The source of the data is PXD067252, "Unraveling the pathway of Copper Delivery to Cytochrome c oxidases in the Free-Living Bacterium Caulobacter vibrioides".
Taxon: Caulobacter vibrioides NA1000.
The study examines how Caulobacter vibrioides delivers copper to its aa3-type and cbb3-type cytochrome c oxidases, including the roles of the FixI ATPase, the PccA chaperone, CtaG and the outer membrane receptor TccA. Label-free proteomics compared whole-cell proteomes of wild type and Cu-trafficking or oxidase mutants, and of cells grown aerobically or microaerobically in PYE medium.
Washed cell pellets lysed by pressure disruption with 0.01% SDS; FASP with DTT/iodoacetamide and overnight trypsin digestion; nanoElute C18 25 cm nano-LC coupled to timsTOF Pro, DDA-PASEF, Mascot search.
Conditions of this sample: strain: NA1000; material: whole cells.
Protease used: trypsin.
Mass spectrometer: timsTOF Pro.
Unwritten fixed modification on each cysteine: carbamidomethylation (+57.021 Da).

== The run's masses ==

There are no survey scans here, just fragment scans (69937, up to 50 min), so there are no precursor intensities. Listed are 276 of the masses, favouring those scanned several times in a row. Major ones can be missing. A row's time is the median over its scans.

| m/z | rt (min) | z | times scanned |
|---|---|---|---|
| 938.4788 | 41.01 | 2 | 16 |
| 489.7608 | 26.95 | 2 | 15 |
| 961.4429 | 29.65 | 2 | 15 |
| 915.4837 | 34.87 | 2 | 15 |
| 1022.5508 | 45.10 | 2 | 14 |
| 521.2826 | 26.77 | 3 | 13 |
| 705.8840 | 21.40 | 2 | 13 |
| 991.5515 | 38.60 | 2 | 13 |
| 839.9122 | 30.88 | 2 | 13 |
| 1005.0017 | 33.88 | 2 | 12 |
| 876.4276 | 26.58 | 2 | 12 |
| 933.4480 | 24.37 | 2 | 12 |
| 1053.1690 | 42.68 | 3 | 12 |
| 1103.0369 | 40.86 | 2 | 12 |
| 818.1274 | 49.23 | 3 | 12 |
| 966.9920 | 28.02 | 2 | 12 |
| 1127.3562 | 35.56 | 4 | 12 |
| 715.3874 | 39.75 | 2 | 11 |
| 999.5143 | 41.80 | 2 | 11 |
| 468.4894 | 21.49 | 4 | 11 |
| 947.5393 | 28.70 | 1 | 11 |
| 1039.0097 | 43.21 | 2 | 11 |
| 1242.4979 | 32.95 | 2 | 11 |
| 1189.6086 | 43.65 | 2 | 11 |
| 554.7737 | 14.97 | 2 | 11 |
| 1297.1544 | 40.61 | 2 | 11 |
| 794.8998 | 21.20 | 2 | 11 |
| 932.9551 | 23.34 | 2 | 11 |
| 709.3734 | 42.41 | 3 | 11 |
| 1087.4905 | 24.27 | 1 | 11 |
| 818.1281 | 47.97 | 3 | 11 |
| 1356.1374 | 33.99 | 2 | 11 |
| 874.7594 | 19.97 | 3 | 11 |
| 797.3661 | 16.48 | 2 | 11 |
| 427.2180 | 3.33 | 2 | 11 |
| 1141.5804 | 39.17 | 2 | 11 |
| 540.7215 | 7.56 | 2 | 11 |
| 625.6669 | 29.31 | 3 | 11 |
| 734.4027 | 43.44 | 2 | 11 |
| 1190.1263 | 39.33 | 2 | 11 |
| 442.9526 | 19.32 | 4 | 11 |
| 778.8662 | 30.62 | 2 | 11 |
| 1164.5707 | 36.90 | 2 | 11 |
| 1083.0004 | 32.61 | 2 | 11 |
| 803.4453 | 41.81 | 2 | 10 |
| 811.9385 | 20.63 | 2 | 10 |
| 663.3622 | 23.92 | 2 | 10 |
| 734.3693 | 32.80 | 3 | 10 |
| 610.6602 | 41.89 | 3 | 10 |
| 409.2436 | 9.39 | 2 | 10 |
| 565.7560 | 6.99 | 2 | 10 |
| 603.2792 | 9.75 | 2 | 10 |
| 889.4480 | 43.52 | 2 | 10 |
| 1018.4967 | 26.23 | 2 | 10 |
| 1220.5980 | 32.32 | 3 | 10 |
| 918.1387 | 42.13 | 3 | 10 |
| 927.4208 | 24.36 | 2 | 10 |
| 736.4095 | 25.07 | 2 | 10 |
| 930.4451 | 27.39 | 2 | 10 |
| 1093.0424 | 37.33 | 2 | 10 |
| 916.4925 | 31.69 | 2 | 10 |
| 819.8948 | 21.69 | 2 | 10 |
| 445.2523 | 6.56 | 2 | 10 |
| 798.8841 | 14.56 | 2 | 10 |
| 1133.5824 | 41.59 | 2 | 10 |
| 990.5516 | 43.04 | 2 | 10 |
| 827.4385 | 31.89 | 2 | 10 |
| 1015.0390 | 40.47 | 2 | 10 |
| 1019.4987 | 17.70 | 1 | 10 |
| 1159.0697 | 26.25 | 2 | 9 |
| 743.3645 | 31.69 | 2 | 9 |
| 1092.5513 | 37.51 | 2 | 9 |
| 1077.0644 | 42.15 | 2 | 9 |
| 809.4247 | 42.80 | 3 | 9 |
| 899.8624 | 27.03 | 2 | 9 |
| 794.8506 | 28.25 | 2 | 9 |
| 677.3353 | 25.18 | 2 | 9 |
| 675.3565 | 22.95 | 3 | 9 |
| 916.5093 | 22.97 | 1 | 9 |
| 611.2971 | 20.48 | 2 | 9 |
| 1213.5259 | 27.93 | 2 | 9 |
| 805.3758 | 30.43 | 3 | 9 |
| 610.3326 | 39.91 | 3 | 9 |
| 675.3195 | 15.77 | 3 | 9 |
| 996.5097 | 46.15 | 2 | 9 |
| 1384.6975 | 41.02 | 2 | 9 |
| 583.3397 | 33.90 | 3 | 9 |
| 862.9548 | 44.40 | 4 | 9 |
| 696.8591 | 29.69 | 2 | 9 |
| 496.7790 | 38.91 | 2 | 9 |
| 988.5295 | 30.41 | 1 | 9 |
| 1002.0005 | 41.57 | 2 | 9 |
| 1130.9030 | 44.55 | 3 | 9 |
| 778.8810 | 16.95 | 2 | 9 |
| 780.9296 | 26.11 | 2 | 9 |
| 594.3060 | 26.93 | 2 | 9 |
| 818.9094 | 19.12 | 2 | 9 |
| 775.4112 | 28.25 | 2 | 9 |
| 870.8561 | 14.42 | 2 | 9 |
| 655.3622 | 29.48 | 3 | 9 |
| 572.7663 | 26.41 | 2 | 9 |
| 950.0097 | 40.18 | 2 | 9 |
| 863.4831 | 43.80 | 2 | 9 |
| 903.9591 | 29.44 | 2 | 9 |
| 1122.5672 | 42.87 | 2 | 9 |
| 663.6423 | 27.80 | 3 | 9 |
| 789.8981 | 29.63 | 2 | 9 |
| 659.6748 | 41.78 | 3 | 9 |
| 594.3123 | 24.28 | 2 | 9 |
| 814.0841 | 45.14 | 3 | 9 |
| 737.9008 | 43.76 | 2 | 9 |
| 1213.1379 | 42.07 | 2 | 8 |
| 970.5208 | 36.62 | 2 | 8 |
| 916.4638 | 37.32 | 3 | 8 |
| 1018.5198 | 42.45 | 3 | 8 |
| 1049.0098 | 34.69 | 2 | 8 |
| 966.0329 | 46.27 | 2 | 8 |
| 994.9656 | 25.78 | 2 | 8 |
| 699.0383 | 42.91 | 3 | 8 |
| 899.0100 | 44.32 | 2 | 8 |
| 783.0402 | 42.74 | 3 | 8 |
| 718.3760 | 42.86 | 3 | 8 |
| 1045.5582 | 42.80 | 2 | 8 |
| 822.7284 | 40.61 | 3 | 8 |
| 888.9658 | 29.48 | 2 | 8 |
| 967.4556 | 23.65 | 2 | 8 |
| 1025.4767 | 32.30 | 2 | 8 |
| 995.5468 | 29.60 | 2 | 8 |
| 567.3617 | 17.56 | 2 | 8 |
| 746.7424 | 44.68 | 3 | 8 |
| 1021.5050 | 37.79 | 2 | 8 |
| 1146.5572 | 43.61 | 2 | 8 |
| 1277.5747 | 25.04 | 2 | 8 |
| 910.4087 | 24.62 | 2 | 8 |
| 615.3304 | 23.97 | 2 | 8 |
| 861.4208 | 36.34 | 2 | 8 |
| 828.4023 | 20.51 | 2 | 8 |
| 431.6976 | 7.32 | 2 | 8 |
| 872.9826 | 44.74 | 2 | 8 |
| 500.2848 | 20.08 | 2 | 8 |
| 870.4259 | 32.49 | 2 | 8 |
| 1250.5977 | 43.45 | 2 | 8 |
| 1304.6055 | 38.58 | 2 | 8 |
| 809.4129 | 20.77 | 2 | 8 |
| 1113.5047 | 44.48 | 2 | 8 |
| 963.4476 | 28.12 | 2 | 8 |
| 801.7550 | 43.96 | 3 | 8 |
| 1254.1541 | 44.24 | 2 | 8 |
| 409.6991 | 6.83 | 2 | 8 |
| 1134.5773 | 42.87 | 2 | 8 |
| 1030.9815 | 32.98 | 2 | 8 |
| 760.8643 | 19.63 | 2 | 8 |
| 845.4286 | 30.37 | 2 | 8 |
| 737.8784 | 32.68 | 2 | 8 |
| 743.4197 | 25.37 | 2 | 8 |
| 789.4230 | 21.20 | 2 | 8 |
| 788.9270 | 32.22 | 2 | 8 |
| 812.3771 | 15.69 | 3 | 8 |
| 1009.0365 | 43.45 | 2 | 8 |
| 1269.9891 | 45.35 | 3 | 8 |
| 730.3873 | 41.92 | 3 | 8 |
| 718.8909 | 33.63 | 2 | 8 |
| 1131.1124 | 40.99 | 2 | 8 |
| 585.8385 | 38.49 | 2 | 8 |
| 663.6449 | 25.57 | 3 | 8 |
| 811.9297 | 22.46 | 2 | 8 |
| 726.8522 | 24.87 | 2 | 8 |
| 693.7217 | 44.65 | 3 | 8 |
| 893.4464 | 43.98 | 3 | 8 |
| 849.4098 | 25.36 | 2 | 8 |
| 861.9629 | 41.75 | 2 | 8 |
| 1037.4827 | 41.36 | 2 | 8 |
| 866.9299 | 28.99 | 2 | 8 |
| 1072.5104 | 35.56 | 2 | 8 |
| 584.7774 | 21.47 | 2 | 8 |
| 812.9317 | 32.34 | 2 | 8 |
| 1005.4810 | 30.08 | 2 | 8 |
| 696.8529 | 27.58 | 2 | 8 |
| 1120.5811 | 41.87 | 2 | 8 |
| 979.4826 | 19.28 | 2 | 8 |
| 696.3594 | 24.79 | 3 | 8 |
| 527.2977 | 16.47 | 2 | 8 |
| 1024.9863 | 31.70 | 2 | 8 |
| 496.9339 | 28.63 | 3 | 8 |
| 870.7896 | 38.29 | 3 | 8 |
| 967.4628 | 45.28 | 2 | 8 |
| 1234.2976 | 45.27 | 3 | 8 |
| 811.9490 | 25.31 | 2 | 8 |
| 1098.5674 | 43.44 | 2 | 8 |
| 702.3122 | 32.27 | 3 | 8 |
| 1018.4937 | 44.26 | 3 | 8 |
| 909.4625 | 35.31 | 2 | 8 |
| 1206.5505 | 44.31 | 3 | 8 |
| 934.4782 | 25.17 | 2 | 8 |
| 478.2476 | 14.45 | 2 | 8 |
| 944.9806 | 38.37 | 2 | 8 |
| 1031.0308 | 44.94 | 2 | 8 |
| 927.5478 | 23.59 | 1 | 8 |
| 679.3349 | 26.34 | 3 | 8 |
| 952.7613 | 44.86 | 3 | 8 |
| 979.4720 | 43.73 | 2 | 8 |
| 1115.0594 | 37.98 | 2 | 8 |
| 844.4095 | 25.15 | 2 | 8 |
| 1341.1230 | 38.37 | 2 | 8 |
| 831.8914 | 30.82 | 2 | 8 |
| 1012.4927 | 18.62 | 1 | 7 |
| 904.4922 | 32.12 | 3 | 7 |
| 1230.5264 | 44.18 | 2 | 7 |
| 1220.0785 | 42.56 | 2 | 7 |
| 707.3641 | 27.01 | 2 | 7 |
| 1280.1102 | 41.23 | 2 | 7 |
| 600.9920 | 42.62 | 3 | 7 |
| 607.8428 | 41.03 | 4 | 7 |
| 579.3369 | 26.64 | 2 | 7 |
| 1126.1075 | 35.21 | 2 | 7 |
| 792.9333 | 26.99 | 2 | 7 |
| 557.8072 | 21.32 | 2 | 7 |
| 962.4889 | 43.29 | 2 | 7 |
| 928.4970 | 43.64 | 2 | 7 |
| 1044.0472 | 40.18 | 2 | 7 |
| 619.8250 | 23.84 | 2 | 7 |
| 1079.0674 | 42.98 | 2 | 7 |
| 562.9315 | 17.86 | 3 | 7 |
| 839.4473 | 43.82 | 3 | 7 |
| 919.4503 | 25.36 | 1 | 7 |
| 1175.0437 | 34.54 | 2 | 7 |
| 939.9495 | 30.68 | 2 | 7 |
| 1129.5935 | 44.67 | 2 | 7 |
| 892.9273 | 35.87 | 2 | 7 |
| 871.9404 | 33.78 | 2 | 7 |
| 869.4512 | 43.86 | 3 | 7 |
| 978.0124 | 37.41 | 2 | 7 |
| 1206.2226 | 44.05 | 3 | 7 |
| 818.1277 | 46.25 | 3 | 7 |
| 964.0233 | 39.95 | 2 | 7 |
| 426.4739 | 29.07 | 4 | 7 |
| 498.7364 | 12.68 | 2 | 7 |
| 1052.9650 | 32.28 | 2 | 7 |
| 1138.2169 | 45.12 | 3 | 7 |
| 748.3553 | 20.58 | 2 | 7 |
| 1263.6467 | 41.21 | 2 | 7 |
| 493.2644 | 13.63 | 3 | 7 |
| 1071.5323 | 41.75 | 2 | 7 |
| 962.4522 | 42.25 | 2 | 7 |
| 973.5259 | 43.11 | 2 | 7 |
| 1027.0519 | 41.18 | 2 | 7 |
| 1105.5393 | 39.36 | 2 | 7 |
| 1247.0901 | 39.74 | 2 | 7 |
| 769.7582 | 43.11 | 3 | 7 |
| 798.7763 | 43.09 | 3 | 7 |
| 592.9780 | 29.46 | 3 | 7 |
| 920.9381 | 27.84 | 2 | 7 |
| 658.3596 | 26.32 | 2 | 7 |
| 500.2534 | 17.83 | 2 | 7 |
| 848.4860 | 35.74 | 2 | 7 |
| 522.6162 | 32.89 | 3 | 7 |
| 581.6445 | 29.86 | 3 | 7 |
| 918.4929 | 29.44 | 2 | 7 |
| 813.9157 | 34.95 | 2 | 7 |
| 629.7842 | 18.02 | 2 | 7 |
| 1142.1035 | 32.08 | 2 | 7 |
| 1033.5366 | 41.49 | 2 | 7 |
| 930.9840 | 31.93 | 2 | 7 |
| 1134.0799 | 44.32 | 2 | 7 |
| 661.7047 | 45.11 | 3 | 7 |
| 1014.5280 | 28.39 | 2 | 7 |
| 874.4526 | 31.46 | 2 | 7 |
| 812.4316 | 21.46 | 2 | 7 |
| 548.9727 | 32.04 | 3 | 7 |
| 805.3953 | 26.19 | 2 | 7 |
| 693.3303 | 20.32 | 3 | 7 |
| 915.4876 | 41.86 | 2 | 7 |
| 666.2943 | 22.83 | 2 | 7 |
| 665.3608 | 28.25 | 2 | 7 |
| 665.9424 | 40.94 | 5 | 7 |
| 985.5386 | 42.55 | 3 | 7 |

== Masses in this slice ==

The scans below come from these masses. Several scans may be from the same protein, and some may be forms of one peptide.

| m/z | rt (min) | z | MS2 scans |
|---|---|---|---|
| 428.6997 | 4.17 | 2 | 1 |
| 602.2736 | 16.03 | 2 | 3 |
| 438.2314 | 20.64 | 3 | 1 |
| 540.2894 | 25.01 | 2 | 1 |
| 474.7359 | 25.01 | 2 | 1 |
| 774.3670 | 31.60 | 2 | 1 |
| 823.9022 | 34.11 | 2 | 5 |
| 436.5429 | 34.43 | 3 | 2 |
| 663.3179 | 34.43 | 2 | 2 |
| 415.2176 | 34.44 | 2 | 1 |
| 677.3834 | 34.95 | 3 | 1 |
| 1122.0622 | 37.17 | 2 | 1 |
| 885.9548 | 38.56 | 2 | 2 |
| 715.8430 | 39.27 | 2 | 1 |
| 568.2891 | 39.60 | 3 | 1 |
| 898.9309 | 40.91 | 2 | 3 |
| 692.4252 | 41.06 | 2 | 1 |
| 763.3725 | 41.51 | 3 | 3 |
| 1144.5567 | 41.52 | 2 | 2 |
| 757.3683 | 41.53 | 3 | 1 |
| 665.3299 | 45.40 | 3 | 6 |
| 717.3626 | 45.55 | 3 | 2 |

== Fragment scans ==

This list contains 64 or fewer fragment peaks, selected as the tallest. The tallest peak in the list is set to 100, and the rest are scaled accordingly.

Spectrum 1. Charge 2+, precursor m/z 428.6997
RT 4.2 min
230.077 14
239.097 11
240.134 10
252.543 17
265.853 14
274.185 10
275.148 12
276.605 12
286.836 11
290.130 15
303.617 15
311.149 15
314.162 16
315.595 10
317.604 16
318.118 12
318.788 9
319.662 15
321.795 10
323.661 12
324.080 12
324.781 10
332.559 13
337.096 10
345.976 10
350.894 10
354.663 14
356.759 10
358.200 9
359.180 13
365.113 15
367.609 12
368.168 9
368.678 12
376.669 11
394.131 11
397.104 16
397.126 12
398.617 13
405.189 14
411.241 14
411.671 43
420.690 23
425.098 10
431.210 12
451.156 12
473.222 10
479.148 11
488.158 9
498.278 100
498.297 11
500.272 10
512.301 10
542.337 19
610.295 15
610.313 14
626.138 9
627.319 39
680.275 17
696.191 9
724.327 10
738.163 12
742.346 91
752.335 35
Likeliest peptide: NDESHVR
Probability correct: 98%
Alternative assignments: none found
From: Peptidyl-prolyl cis-trans isomerase (CCNA_01655, A0A0H3C7Y1)
Annotation: 274.185 = y2, 411.241 = y3, 498.278 = y4, 627.319 = y5, 314.162 = y5(2+), 742.346 = y6, 230.077 = b2, 610.295 = y5-NH3, 724.327 = y6-H2O

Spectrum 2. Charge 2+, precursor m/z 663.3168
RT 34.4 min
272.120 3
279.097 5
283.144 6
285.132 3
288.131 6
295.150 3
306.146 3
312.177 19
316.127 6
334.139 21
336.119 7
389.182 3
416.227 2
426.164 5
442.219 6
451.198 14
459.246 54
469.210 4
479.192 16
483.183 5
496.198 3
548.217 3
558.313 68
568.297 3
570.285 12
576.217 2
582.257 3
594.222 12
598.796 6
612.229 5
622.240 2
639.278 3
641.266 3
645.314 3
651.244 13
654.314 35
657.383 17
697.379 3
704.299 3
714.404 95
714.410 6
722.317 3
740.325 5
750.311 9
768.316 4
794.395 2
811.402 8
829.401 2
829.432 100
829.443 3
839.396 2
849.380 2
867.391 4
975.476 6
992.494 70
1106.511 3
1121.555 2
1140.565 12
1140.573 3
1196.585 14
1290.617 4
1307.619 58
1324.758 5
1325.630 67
Likeliest peptide: EGFYDGVVFHR
Probability correct: 99%
Alternative assignments: none found
From: Peptidyl-prolyl cis-trans isomerase (CCNA_01655, A0A0H3C7Y1)
Annotation: 312.177 = y2, 459.246 = y3, 558.313 = y4, 657.383 = y5, 714.404 = y6, 829.432 = y7, 992.494 = y8, 570.285 = y9(2+), 1196.585 = y10, 598.796 = y10(2+), 334.139 = b3, 612.229 = b5, 768.316 = b7, 867.391 = b8, 295.150 = y2-NH3, 442.219 = y3-NH3, 697.379 = y6-NH3, 975.476 = y8-NH3, 1121.555 = y9-H2O, 316.127 = b3-H2O, 479.192 = b4-H2O, 594.222 = b5-H2O, 651.244 = b6-H2O, 750.311 = b7-H2O, 849.380 = b8-H2O, 306.146 = a3, 740.325 = a7, 839.396 = a8, 654.314 = parent-H2O(2+), 1325.630 = parent, 279.097 = internal-YD, 285.132 = internal-FH, 336.119 = internal-YDG, 426.164 = internal-FYD

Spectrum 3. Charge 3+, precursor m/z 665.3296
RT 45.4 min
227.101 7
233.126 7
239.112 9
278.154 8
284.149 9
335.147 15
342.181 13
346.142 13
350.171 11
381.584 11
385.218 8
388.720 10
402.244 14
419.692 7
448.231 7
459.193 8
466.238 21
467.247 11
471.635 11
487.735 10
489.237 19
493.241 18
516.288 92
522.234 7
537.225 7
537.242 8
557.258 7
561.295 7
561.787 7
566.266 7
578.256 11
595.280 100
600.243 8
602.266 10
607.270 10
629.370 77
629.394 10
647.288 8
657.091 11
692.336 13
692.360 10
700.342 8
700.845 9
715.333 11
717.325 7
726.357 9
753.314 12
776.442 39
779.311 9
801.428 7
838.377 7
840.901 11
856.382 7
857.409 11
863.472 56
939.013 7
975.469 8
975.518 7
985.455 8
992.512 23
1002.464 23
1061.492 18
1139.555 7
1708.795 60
Likeliest peptide: THNLEPYFESFINNLR
Probability correct: 99%
Alternative assignments: none found
From: Keratin, type II cytoskeletal 1 (KRT1, P04264, Homo sapiens) (or a close relative), a common contaminant
Annotation: 402.244 = y3, 516.288 = y4, 629.370 = y5, 776.442 = y6, 388.720 = y6(2+), 863.472 = y7, 992.512 = y8, 700.342 = y11(2+), 239.112 = b2, 466.238 = b4, 595.280 = b5, 692.336 = b6, 1002.464 = b8, 566.266 = b9(2+), 385.218 = y3-NH3, 561.295 = y9-H2O(2+), 561.787 = y9-NH3(2+), 335.147 = b3-H2O, 448.231 = b4-H2O, 578.256 = b5-NH3, 838.377 = b7-NH3, 419.692 = b7-NH3(2+), 985.455 = b8-NH3, 557.258 = b9-H2O(2+), 227.101 = internal-EP, 700.845 = y11(2+)+i

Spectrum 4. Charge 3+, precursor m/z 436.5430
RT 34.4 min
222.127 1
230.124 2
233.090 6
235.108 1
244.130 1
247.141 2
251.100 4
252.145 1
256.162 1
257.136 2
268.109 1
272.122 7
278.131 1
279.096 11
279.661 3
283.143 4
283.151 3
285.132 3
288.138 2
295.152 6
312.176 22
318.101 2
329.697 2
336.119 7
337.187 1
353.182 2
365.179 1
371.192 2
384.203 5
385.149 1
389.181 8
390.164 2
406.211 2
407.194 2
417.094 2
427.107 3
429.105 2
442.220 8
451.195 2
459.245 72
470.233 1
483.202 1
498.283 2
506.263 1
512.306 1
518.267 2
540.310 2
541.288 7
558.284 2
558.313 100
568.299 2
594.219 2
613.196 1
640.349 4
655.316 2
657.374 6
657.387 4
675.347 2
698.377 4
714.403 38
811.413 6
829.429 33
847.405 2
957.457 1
Relative to scan 2, this peptide measures about 18.01 Da lighter. The peaks in common include scan 2's y2, y3, y4, y5, y6 and y7. Shifted by that mass: that scan's b5 to 594.219.
Likeliest peptide: E[Dehydrated]GFYDGVVFHR
Probability correct: 50%
Alternative assignments: EGFYD[Dehydrated]GVVFHR 35%
Positional isomers that this scan does not fully resolve.
From: Peptidyl-prolyl cis-trans isomerase (CCNA_01655, A0A0H3C7Y1)
Annotation under the best match: 312.176 = y2, 459.245 = y3, 230.124 = y3(2+), 558.313 = y4, 279.661 = y4(2+), 657.387 = y5, 714.403 = y6, 829.429 = y7, 594.219 = b5, 295.152 = y2-NH3, 442.220 = y3-NH3, 541.288 = y4-NH3, 640.349 = y5-NH3, 811.413 = y7-H2O, 406.211 = y7-H2O(2+), 247.141 = internal-VF, 251.100 = internal-YD-CO, 272.122 = internal-DGV, 279.096 = internal-YD, 285.132 = internal-FH, 336.119 = internal-YDG, 371.192 = internal-DGVV, 384.203 = internal-VFH

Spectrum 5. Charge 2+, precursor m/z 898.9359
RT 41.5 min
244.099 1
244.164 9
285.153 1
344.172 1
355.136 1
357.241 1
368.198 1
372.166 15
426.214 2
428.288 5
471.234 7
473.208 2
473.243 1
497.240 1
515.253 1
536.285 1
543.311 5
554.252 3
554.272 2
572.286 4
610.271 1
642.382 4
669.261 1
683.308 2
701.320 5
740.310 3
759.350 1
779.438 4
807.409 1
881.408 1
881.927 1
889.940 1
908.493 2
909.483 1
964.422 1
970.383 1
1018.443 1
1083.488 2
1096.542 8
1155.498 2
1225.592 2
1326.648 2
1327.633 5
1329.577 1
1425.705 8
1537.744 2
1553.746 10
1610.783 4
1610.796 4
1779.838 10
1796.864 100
Likeliest peptide: WGQVTEGMEHVDALPK
Probability correct: 99%
Alternative assignments: none found
From: Peptidyl-prolyl cis-trans isomerase (CCNA_01655, A0A0H3C7Y1)
Annotation: 244.164 = y2, 428.288 = y4, 543.311 = y5, 642.382 = y6, 779.438 = y7, 908.493 = y8, 1096.542 = y10, 1225.592 = y11, 1326.648 = y12, 1425.705 = y13, 1553.746 = y14, 1610.783 = y15, 372.166 = b3, 471.234 = b4, 572.286 = b5, 701.320 = b6, 1018.443 = b9, 1155.498 = b10, 355.136 = b3-NH3, 554.272 = b5-H2O, 683.308 = b6-H2O, 344.172 = a3, 889.940 = parent-H2O(2+), 1796.864 = parent, 285.153 = internal-GQV

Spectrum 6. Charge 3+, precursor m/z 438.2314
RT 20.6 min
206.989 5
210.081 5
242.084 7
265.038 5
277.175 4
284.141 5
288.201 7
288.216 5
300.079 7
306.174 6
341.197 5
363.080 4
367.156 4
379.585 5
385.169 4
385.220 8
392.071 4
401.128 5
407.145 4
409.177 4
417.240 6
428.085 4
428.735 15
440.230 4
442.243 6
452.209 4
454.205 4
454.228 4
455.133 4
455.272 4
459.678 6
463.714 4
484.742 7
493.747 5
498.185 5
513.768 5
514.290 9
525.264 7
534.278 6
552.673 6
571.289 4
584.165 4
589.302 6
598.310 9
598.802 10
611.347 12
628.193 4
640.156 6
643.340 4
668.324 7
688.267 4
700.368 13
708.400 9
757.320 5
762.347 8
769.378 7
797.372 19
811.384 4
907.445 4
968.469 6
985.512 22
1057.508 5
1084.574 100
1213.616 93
Likeliest peptide: VEVERGPEEIR
Probability correct: 99%
Alternative assignments: none found
From: histidine kinase (ntrY, A0A0H3C8W0)
Annotation: 288.201 = y2, 417.240 = y3, 643.340 = y5, 700.368 = y6, 428.735 = y7(2+), 985.512 = y8, 1084.574 = y9, 1213.616 = y10, 968.469 = y8-NH3, 484.742 = y8-NH3(2+), 534.278 = y9-NH3(2+), 598.310 = y10-H2O(2+), 598.802 = y10-NH3(2+), 385.220 = internal-VER, 442.243 = internal-VERG

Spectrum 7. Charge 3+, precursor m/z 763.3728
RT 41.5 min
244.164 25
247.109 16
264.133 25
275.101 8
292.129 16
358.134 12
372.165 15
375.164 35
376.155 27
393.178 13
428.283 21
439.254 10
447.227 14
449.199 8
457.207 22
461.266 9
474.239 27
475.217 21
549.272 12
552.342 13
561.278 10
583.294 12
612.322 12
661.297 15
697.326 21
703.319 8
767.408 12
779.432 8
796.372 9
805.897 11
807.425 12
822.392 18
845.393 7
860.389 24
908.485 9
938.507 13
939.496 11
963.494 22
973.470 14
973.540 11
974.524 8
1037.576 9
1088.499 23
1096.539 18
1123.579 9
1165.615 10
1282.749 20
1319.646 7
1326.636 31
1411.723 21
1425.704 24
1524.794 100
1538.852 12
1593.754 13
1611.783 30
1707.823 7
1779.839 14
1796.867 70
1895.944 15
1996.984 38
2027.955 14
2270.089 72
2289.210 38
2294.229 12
Relative to scan 5, the neutral mass is about 491.24 Da heavier. The peaks in common include that scan's y2, y4, y7, y8, y10, y12 and y13.
Likeliest peptide: QYTVWGQVTEGMEHVDALPK
Probability correct: 99%
Alternative assignments: none found
From: Peptidyl-prolyl cis-trans isomerase (CCNA_01655, A0A0H3C7Y1)
Annotation: 244.164 = y2, 428.283 = y4, 779.432 = y7, 908.485 = y8, 1096.539 = y10, 1326.636 = y12, 1425.704 = y13, 805.897 = y15(2+), 1796.867 = y16, 1895.944 = y17, 1996.984 = y18, 292.129 = b2, 393.178 = b3, 1593.754 = y15-NH3, 1779.839 = y16-NH3, 275.101 = b2-NH3, 375.164 = b3-H2O, 376.155 = b3-NH3, 474.239 = b4-H2O, 475.217 = b4-NH3, 661.297 = b5-NH3, 845.393 = b7-H2O, 264.133 = a2, 372.165 = internal-WGQ
Probably mixed in: LPLIDLYGGSYGTR [z=2] - 552.342 = b5, 697.326 = y7, 860.389 = y8, 973.470 = y9, 1088.499 = y10, 1411.723 = y13

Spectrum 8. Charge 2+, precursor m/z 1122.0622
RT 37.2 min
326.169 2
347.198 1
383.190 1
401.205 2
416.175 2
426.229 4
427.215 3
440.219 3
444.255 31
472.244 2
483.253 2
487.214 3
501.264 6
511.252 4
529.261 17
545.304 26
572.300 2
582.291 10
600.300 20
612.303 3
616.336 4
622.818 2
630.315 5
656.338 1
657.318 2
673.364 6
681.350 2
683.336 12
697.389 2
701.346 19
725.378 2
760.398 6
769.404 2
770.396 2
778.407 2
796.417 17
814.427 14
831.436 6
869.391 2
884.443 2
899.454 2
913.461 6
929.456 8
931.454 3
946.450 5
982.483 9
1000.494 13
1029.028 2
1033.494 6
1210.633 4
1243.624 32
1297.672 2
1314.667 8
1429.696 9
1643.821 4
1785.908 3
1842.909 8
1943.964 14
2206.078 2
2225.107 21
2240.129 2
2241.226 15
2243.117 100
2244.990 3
Likeliest peptide: DALTGAATLDAPISDASGATPTAR
Probability correct: 99%
Alternative assignments: none found
From: Iron-regulated outer membrane virulence protein (CCNA_01196, A0A0H3C8V7)
Annotation: 347.198 = y3, 444.255 = y4, 545.304 = y5, 616.336 = y6, 673.364 = y7, 760.398 = y8, 831.436 = y9, 946.450 = y10, 1033.494 = y11, 1243.624 = y13, 1314.667 = y14, 1429.696 = y15, 1643.821 = y17, 1785.908 = y19, 1842.909 = y20, 1943.964 = y21, 1029.028 = y22(2+), 401.205 = b4, 529.261 = b6, 600.300 = b7, 701.346 = b8, 814.427 = b9, 929.456 = b10, 1000.494 = b11, 1210.633 = b13, 1297.672 = b14, 656.338 = y7-NH3, 884.443 = y19-H2O(2+), 913.461 = y20-NH3(2+), 383.190 = b4-H2O, 440.219 = b5-H2O, 511.252 = b6-H2O, 582.291 = b7-H2O, 683.336 = b8-H2O, 796.417 = b9-H2O, 982.483 = b11-H2O, 501.264 = a6, 572.300 = a7, 2243.117 = parent

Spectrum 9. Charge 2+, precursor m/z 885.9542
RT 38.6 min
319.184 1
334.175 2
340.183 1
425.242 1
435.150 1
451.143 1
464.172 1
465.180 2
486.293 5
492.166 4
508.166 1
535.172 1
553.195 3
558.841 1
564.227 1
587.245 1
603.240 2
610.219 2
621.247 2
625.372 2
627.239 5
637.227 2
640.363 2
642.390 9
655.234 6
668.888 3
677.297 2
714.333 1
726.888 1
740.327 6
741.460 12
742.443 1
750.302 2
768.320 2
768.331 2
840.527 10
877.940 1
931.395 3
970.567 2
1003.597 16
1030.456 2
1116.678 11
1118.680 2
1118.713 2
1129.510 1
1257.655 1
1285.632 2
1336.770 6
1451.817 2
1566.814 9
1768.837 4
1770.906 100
Likeliest peptide: GFDDGYLYVVRPIEK
Probability correct: 99%
Alternative assignments: none found
From: histidine kinase (ntrY, A0A0H3C8W0)
Annotation: 486.293 = y4, 642.390 = y5, 741.460 = y6, 840.527 = y7, 1003.597 = y8, 1116.678 = y9, 558.841 = y9(2+), 640.363 = y10(2+), 1336.770 = y11, 668.888 = y11(2+), 1451.817 = y12, 1566.814 = y13, 435.150 = b4, 492.166 = b5, 655.234 = b6, 768.320 = b7, 931.395 = b8, 1030.456 = b9, 1129.510 = b10, 1285.632 = b11, 625.372 = y5-NH3, 637.227 = b6-H2O, 750.302 = b7-H2O, 627.239 = a6, 740.327 = a7, 1770.906 = parent, 334.175 = internal-GYL, 340.183 = internal-PIE, 451.143 = internal-DDGY

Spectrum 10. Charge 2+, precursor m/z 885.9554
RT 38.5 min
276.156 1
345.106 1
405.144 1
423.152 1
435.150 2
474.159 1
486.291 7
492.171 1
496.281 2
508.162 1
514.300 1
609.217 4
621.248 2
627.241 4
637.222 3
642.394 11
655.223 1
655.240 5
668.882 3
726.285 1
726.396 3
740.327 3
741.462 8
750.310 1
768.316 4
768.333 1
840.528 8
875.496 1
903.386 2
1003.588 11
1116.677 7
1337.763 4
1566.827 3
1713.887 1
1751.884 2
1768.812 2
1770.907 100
Same precursor as scan 9 and at about the same time. Shared peaks include scan 9's y4, y5, y6, y7, y8, y9, y11(2+) and y13.
Likeliest peptide: GFDDGYLYVVRPIEK
Probability correct: 99%
Alternative assignments: none found
From: histidine kinase (ntrY, A0A0H3C8W0)
Annotation: 276.156 = y2, 486.291 = y4, 642.394 = y5, 741.462 = y6, 840.528 = y7, 1003.588 = y8, 1116.677 = y9, 668.882 = y11(2+), 726.396 = y12(2+), 1566.827 = y13, 1713.887 = y14, 435.150 = b4, 492.171 = b5, 655.240 = b6, 768.316 = b7, 474.159 = b5-H2O, 637.222 = b6-H2O, 750.310 = b7-H2O, 627.241 = a6, 740.327 = a7, 1770.907 = parent

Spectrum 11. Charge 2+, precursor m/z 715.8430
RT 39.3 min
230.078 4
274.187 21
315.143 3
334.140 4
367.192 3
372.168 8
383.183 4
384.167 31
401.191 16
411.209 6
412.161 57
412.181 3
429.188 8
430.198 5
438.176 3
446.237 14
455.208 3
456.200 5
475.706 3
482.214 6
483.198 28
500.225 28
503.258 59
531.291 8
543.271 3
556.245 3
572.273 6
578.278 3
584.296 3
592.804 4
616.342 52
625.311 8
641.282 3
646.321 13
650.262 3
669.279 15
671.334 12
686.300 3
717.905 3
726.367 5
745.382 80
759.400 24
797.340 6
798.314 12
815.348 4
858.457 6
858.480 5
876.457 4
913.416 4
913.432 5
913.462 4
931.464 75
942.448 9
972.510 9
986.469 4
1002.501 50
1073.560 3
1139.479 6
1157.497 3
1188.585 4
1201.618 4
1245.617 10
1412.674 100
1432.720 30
Likeliest peptide: QGGWAWELGGDVR
Probability correct: 99%
Alternative assignments: none found
From: Iron-regulated outer membrane virulence protein (CCNA_01196, A0A0H3C8V7)
Annotation: 274.187 = y2, 446.237 = y4, 503.258 = y5, 616.342 = y6, 745.382 = y7, 931.464 = y8, 1002.501 = y9, 1188.585 = y10, 1245.617 = y11, 429.188 = b4, 500.225 = b5, 686.300 = b6, 815.348 = b7, 1157.497 = b11, 913.462 = y8-H2O, 412.161 = b4-NH3, 482.214 = b5-H2O, 483.198 = b5-NH3, 669.279 = b6-NH3, 797.340 = b7-H2O, 798.314 = b7-NH3, 1139.479 = b11-H2O, 401.191 = a4, 230.078 = internal-GGD, 315.143 = internal-GWA, 372.168 = internal-GGWA

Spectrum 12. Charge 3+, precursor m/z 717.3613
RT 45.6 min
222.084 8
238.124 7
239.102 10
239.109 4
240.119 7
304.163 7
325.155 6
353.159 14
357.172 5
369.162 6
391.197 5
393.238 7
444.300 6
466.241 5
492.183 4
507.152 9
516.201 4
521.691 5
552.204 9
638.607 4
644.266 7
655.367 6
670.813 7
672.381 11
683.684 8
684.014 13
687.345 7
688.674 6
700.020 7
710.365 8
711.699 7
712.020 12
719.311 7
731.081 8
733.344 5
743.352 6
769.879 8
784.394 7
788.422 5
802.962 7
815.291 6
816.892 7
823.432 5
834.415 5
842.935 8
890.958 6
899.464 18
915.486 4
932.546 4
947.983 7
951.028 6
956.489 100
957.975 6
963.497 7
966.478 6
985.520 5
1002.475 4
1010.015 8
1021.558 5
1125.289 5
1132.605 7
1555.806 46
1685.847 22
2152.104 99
Compared with scan 3, this peptide measures about 156.10 Da heavier. The peaks in common include that scan's b2, b4 and b8. Moved by the same mass: scan 3's y4 to 672.381 (y5 here), y6 to 932.546 (y7 here).
Likeliest peptide: THNLEPYFESFINNLRR
Probability correct: 99%
Alternative assignments: none found
From: Keratin, type II cytoskeletal 1 (KRT1, P04264, Homo sapiens) (or a close relative), a common contaminant
Annotation: 444.300 = y3, 672.381 = y5, 393.238 = y6(2+), 932.546 = y7, 1555.806 = y12, 842.935 = y13(2+), 899.464 = y14(2+), 956.489 = y15(2+), 683.684 = y16(3+), 239.109 = b2, 353.159 = b3, 466.241 = b4, 1002.475 = b8, 655.367 = y5-NH3, 769.879 = y12-NH3(2+), 834.415 = y13-NH3(2+), 890.958 = y14-NH3(2+), 947.983 = y15-NH3(2+), 711.699 = parent-NH3(3+), 684.014 = y16(3+)+i

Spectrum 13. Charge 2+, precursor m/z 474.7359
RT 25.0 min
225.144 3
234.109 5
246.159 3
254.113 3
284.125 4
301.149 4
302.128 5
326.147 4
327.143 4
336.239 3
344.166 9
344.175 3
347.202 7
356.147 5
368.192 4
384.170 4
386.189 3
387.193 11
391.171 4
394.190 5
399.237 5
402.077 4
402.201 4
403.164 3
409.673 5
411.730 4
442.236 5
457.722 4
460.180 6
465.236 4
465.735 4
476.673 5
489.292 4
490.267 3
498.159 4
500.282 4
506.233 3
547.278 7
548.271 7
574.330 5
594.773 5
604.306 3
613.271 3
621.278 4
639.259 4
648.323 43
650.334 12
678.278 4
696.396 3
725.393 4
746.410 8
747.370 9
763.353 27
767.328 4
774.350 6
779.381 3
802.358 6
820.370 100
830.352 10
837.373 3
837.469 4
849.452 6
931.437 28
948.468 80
Likeliest peptide: KGDTWWR
Probability correct: 98%
Alternative assignments: none found
From: Iron-regulated outer membrane virulence protein (CCNA_01196, A0A0H3C8V7)
Annotation: 547.278 = y3, 648.323 = y4, 763.353 = y5, 820.370 = y6, 301.149 = b3, 402.201 = b4, 774.350 = b6, 344.175 = y2-NH3, 802.358 = y6-H2O, 284.125 = b3-NH3, 465.735 = parent-H2O(2+), 948.468 = parent, 460.180 = internal-GDTW

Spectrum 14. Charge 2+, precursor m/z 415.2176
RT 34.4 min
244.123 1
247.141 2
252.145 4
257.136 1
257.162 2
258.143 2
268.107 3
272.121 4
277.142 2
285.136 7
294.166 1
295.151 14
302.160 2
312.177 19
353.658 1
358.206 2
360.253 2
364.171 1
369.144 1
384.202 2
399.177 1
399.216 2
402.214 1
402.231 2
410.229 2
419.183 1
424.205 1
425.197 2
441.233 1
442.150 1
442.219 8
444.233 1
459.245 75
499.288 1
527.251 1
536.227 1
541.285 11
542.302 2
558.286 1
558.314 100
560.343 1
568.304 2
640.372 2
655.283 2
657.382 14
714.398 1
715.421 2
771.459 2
Relative to scan 2, this peptide measures about 496.20 Da lighter. The peaks in common include that scan's y2, y3, y4, y5 and y6. Moved by the same mass: that scan's b7 to 272.121 (b3 here).
Likeliest peptide: DGVVFHR
Probability correct: 99%
Alternative assignments: none found
From: Peptidyl-prolyl cis-trans isomerase (CCNA_01655, A0A0H3C7Y1)
Annotation: 312.177 = y2, 459.245 = y3, 558.314 = y4, 657.382 = y5, 714.398 = y6, 272.121 = b3, 294.166 = y2-H2O, 295.151 = y2-NH3, 441.233 = y3-H2O, 442.219 = y3-NH3, 541.285 = y4-NH3, 247.141 = internal-VF, 257.136 = internal-FH-CO, 285.136 = internal-FH, 384.202 = internal-VFH

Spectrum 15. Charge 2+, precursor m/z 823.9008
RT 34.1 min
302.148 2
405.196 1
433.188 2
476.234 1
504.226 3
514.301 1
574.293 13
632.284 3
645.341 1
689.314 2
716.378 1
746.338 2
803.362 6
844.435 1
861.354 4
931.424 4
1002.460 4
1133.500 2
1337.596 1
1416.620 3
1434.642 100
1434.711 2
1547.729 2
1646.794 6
Likeliest peptide: VIPGFMAQGGDPSGTGR
Probability correct: 99%
Alternative assignments: none found
From: Peptidyl-prolyl cis-trans isomerase (CCNA_01655, A0A0H3C7Y1)
Annotation: 574.293 = y6, 689.314 = y7, 746.338 = y8, 803.362 = y9, 931.424 = y10, 1002.460 = y11, 1133.500 = y12, 1337.596 = y14, 1434.642 = y15, 1547.729 = y16, 514.301 = b5, 645.341 = b6, 716.378 = b7, 844.435 = b8, 1416.620 = y15-H2O, 1646.794 = parent, 302.148 = internal-PGF, 433.188 = internal-PGFM, 504.226 = internal-PGFMA, 632.284 = internal-PGFMAQ

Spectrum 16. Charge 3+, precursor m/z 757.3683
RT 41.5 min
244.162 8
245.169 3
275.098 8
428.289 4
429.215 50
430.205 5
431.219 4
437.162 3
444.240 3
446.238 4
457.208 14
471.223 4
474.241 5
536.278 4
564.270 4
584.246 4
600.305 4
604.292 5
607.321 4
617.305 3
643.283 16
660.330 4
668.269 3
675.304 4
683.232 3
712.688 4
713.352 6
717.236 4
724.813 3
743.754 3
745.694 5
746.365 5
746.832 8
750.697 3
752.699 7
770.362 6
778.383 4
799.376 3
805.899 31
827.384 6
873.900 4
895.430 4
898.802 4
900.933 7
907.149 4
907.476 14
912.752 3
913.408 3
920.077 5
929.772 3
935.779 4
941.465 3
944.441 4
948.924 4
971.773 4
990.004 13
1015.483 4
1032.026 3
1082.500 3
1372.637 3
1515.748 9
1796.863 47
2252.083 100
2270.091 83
Likeliest peptide: QYT[Dehydrated]VWGQVTEGMEHVDALPK
Probability correct: 40%
Alternative assignments: none found
From: Peptidyl-prolyl cis-trans isomerase (CCNA_01655, A0A0H3C7Y1), if the peptide is right
Annotation: 244.162 = y2, 428.289 = y4, 713.352 = y13(2+), 805.899 = y15(2+), 1796.863 = y16, 990.004 = y18(2+), 660.330 = y18(3+), 474.241 = b4, 446.238 = y8-NH3(2+), 604.292 = y11-H2O(2+), 275.098 = b2-NH3, 457.208 = b4-NH3, 643.283 = b5-NH3, 827.384 = b7-H2O, 913.408 = b16-NH3(2+), 948.924 = b17-NH3(2+), 2270.091 = parent

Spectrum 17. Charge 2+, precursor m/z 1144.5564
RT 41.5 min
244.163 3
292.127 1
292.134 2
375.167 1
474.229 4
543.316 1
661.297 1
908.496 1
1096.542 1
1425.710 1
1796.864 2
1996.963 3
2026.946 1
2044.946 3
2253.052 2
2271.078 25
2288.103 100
The same neutral mass as scan 7, at another charge and at about the same time. Recurring here: that scan's b2, y2, y8, y10, y13, y16 and y18.
Likeliest peptide: QYTVWGQVTEGMEHVDALPK
Probability correct: 90%
Alternative assignments: none found
From: Peptidyl-prolyl cis-trans isomerase (CCNA_01655, A0A0H3C7Y1)
Annotation: 244.163 = y2, 543.316 = y5, 908.496 = y8, 1096.542 = y10, 1425.710 = y13, 1796.864 = y16, 1996.963 = y18, 292.127 = b2, 2044.946 = b18, 375.167 = b3-H2O, 474.229 = b4-H2O, 661.297 = b5-NH3, 2026.946 = b18-H2O, 2288.103 = parent

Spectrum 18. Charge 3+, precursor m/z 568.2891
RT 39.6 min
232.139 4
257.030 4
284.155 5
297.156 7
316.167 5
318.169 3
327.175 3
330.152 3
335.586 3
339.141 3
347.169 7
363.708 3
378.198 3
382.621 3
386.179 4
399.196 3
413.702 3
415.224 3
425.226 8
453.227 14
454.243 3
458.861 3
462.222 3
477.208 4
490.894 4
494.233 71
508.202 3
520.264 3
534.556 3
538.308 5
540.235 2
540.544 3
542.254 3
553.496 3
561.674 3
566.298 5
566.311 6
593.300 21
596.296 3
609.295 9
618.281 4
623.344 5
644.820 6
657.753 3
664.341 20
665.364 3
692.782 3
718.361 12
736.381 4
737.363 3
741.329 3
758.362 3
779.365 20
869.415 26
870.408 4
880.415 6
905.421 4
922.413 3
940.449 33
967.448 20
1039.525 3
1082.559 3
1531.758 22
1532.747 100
Likeliest peptide: GLPFAHLSTDAVFDGR
Probability correct: 99%
Alternative assignments: none found
From: dTDP-4-dehydrorhamnose reductase (CCNA_03730, A0A0H3CFS1)
Annotation: 232.139 = y2, 347.169 = y3, 494.233 = y4, 593.300 = y5, 297.156 = y5(2+), 664.341 = y6, 779.365 = y7, 880.415 = y8, 967.448 = y9, 609.295 = y11(2+), 644.820 = y12(2+), 718.361 = y13(2+), 1532.747 = y14, 1039.525 = b10, 520.264 = b10(2+), 477.208 = y4-NH3, 758.362 = y14-NH3(2+), 316.167 = internal-PFA, 453.227 = internal-PFAH, 566.311 = internal-PFAHL

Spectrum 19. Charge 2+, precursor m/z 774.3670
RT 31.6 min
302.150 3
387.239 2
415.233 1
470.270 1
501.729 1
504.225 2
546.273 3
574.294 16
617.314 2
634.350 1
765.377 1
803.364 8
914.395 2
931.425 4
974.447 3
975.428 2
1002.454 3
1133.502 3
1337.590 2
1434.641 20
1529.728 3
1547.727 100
Against scan 15, the neutral mass is about 99.07 Da lighter. Recurring here: scan 15's y6, y9, y10, y11, y12, y14 and y15. Shifted by that mass: that scan's b5 to 415.233 (b4 here), b6 to 546.273 (b5 here), b7 to 617.314 (b6 here).
Likeliest peptide: IPGFMAQGGDPSGTGR
Probability correct: 90%
Alternative assignments: none found
From: Peptidyl-prolyl cis-trans isomerase (CCNA_01655, A0A0H3C7Y1)
Annotation: 574.294 = y6, 803.364 = y9, 931.425 = y10, 1002.454 = y11, 501.729 = y11(2+), 1133.502 = y12, 1337.590 = y14, 1434.641 = y15, 415.233 = b4, 546.273 = b5, 617.314 = b6, 974.447 = b10, 914.395 = y10-NH3, 387.239 = a4, 1547.727 = parent, 302.150 = internal-PGF, 504.225 = internal-PGFMA

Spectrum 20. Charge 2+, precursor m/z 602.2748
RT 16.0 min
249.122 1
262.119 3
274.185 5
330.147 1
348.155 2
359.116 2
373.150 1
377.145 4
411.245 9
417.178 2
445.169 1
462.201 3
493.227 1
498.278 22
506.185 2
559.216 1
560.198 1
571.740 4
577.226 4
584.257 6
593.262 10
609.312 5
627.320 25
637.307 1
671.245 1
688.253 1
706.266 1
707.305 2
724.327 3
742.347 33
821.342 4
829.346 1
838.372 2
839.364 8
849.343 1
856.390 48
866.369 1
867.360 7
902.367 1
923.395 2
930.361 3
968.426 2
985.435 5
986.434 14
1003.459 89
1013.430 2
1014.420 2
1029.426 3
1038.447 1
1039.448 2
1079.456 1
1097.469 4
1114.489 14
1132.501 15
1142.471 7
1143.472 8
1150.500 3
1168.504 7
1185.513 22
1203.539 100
Against scan 1, the neutral mass is about 347.15 Da heavier. The peaks in common include scan 1's y2, y3, y4, y5 and y6. Shifted by that mass: scan 1's b2 to 577.226 (b5 here).
Likeliest peptide: AEFNDESHVR
Probability correct: 99%
Alternative assignments: none found
From: Peptidyl-prolyl cis-trans isomerase (CCNA_01655, A0A0H3C7Y1)
Annotation: 274.185 = y2, 411.245 = y3, 498.278 = y4, 627.320 = y5, 742.347 = y6, 856.390 = y7, 1003.459 = y8, 1132.501 = y9, 348.155 = b3, 462.201 = b4, 577.226 = b5, 706.266 = b6, 930.361 = b8, 1029.426 = b9, 609.312 = y5-H2O, 838.372 = y7-H2O, 839.364 = y7-NH3, 986.434 = y8-NH3, 493.227 = y8-H2O(2+), 1114.489 = y9-H2O, 330.147 = b3-H2O, 445.169 = b4-NH3, 559.216 = b5-H2O, 560.198 = b5-NH3, 688.253 = b6-H2O, 902.367 = a8, 593.262 = parent-H2O(2+), 1203.539 = parent, 262.119 = internal-FN, 377.145 = internal-FND, 506.185 = internal-EFND

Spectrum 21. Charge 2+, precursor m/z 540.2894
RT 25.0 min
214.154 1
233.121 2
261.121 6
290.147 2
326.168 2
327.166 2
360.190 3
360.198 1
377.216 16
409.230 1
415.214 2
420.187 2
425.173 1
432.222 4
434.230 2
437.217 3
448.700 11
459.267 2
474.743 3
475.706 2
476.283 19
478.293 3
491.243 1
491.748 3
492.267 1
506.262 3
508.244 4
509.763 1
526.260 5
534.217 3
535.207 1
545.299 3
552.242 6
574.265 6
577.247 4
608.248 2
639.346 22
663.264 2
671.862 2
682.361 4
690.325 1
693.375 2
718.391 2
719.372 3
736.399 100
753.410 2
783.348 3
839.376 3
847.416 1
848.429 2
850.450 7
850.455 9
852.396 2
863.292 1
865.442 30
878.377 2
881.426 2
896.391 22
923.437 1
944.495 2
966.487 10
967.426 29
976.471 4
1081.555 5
Likeliest peptide: LTEPYVTTR
Probability correct: 99%
Alternative assignments: none found
From: histidine kinase (ntrY, A0A0H3C8W0)
Annotation: 377.216 = y3, 476.283 = y4, 639.346 = y5, 736.399 = y6, 865.442 = y7, 966.487 = y8, 360.190 = y3-NH3, 718.391 = y6-H2O, 719.372 = y6-NH3, 474.743 = y8-H2O(2+), 326.168 = b3-H2O, 261.121 = internal-PY

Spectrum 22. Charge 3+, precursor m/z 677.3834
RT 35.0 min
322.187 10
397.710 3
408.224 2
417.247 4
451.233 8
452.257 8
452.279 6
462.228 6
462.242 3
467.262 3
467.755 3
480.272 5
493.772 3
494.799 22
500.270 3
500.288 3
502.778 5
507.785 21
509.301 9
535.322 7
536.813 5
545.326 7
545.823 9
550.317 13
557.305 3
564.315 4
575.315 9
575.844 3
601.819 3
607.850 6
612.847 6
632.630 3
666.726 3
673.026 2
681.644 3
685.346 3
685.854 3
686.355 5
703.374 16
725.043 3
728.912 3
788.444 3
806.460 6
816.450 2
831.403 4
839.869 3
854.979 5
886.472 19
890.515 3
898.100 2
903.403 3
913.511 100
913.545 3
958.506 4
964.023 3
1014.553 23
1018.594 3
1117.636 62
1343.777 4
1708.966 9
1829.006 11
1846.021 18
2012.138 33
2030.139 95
Likeliest peptide: IAHEIKNPLTPIQLSAER
Probability correct: 99%
Alternative assignments: none found
From: histidine kinase (ntrY, A0A0H3C8W0)
Annotation: 462.228 = y4, 575.315 = y5, 703.374 = y6, 816.450 = y7, 913.511 = y8, 1014.553 = y9, 507.785 = y9(2+), 612.847 = y11(2+), 1708.966 = y15, 854.979 = y15(2+), 1846.021 = y16, 322.187 = b3, 451.233 = b4, 564.315 = b5, 806.460 = b7, 452.257 = b8(2+), 1117.636 = b10, 607.850 = b11(2+), 557.305 = y5-H2O, 686.355 = y6-NH3, 1829.006 = y16-NH3, 788.444 = b7-H2O, 886.472 = b8-NH3, 500.288 = b9-NH3(2+), 550.317 = b10-H2O(2+), 2030.139 = parent

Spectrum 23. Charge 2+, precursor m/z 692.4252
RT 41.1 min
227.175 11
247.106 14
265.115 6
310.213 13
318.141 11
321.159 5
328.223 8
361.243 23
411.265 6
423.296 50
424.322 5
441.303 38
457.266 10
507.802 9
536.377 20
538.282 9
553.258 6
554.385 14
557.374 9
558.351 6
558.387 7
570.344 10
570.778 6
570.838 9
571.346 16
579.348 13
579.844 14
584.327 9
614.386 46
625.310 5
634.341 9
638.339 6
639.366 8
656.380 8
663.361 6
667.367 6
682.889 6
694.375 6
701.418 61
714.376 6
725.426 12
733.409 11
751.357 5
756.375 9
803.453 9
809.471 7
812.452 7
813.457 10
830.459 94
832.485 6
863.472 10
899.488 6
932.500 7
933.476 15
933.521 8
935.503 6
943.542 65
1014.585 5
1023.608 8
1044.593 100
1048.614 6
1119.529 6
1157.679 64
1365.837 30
Likeliest peptide: LILTLESGPVTIK
Probability correct: 99%
Alternative assignments: none found
From: Peptidyl-prolyl cis-trans isomerase (CCNA_01655, A0A0H3C7Y1)
Annotation: 361.243 = y3, 614.386 = y6, 701.418 = y7, 830.459 = y8, 943.542 = y9, 1044.593 = y10, 1157.679 = y11, 579.348 = y11(2+), 227.175 = b2, 441.303 = b4, 554.385 = b5, 1023.608 = b10, 812.452 = y8-H2O, 570.344 = y11-H2O(2+), 423.296 = b4-H2O, 536.377 = b5-H2O, 809.471 = b8-H2O, 310.213 = internal-ILT-H2O, 328.223 = internal-ILT, 457.266 = internal-LTLE, 579.844 = y11(2+)+i

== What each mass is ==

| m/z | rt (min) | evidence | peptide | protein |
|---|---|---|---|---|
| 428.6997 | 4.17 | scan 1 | NDESHVR | Peptidyl-prolyl cis-trans isomerase (A0A0H3C7Y1) |
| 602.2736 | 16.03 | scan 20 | AEFNDESHVR | Peptidyl-prolyl cis-trans isomerase (A0A0H3C7Y1) |
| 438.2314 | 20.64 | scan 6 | VEVERGPEEIR | ntrY |
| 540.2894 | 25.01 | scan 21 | LTEPYVTTR | ntrY |
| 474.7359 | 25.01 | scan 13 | KGDTWWR | Iron-regulated outer membrane virulence protein (A0A0H3C8V7) |
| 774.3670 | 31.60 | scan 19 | IPGFMAQGGDPSGTGR | Peptidyl-prolyl cis-trans isomerase (A0A0H3C7Y1) |
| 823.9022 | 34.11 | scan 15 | VIPGFMAQGGDPSGTGR | Peptidyl-prolyl cis-trans isomerase (A0A0H3C7Y1) |
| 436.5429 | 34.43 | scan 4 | E[Dehydrated]GFYDGVVFHR (site uncertain) | Peptidyl-prolyl cis-trans isomerase (A0A0H3C7Y1) |
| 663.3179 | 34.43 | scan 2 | EGFYDGVVFHR | Peptidyl-prolyl cis-trans isomerase (A0A0H3C7Y1) |
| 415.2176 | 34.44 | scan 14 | DGVVFHR | Peptidyl-prolyl cis-trans isomerase (A0A0H3C7Y1) |
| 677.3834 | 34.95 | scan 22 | IAHEIKNPLTPIQLSAER | ntrY |
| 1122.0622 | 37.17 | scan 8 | DALTGAATLDAPISDASGATPTAR | Iron-regulated outer membrane virulence protein (A0A0H3C8V7) |
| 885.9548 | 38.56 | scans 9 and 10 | GFDDGYLYVVRPIEK | ntrY |
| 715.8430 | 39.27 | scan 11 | QGGWAWELGGDVR | Iron-regulated outer membrane virulence protein (A0A0H3C8V7) |
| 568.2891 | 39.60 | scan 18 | GLPFAHLSTDAVFDGR | dTDP-4-dehydrorhamnose reductase (A0A0H3CFS1) |
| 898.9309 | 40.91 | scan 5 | WGQVTEGMEHVDALPK | Peptidyl-prolyl cis-trans isomerase (A0A0H3C7Y1) |
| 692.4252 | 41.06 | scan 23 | LILTLESGPVTIK | Peptidyl-prolyl cis-trans isomerase (A0A0H3C7Y1) |
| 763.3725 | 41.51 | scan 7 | QYTVWGQVTEGMEHVDALPK | Peptidyl-prolyl cis-trans isomerase (A0A0H3C7Y1) |
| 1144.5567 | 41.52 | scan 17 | QYTVWGQVTEGMEHVDALPK | Peptidyl-prolyl cis-trans isomerase (A0A0H3C7Y1) |
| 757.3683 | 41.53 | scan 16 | QYT[Dehydrated]VWGQVTEGMEHVDALPK (only a guess) | Peptidyl-prolyl cis-trans isomerase (A0A0H3C7Y1), if the peptide is right |
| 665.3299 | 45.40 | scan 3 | THNLEPYFESFINNLR | KRT1 of Homo sapiens (or a close relative), a contaminant |
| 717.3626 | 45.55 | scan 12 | THNLEPYFESFINNLRR | KRT1 of Homo sapiens (or a close relative), a contaminant |

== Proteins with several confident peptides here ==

- Scans 1, 2, 4, 5, 7, 14, 15, 17, 19, 20 and 23: 9 peptides of Peptidyl-prolyl cis-trans isomerase (CCNA_01655, A0A0H3C7Y1). These scans cover residues 9-21, 40-67, 77-86 and 117-136 of its 155 residues. Scan 16 may belong here too.
- Scans 3 and 12: 2 peptides of Keratin, type II cytoskeletal 1 (KRT1, P04264, Homo sapiens), a common contaminant. These scans cover residues 224-240 of its 644 residues.
- Scans 6, 9, 10, 21 and 22: 4 peptides of histidine kinase (ntrY, A0A0H3C8W0). These scans cover residues 261-275, 354-364, 514-531 and 682-690 of its 747 residues.
- Scans 8, 11 and 13: 3 peptides of Iron-regulated outer membrane virulence protein (CCNA_01196, A0A0H3C8V7). These scans cover residues 303-315, 380-403 and 411-417 of its 659 residues.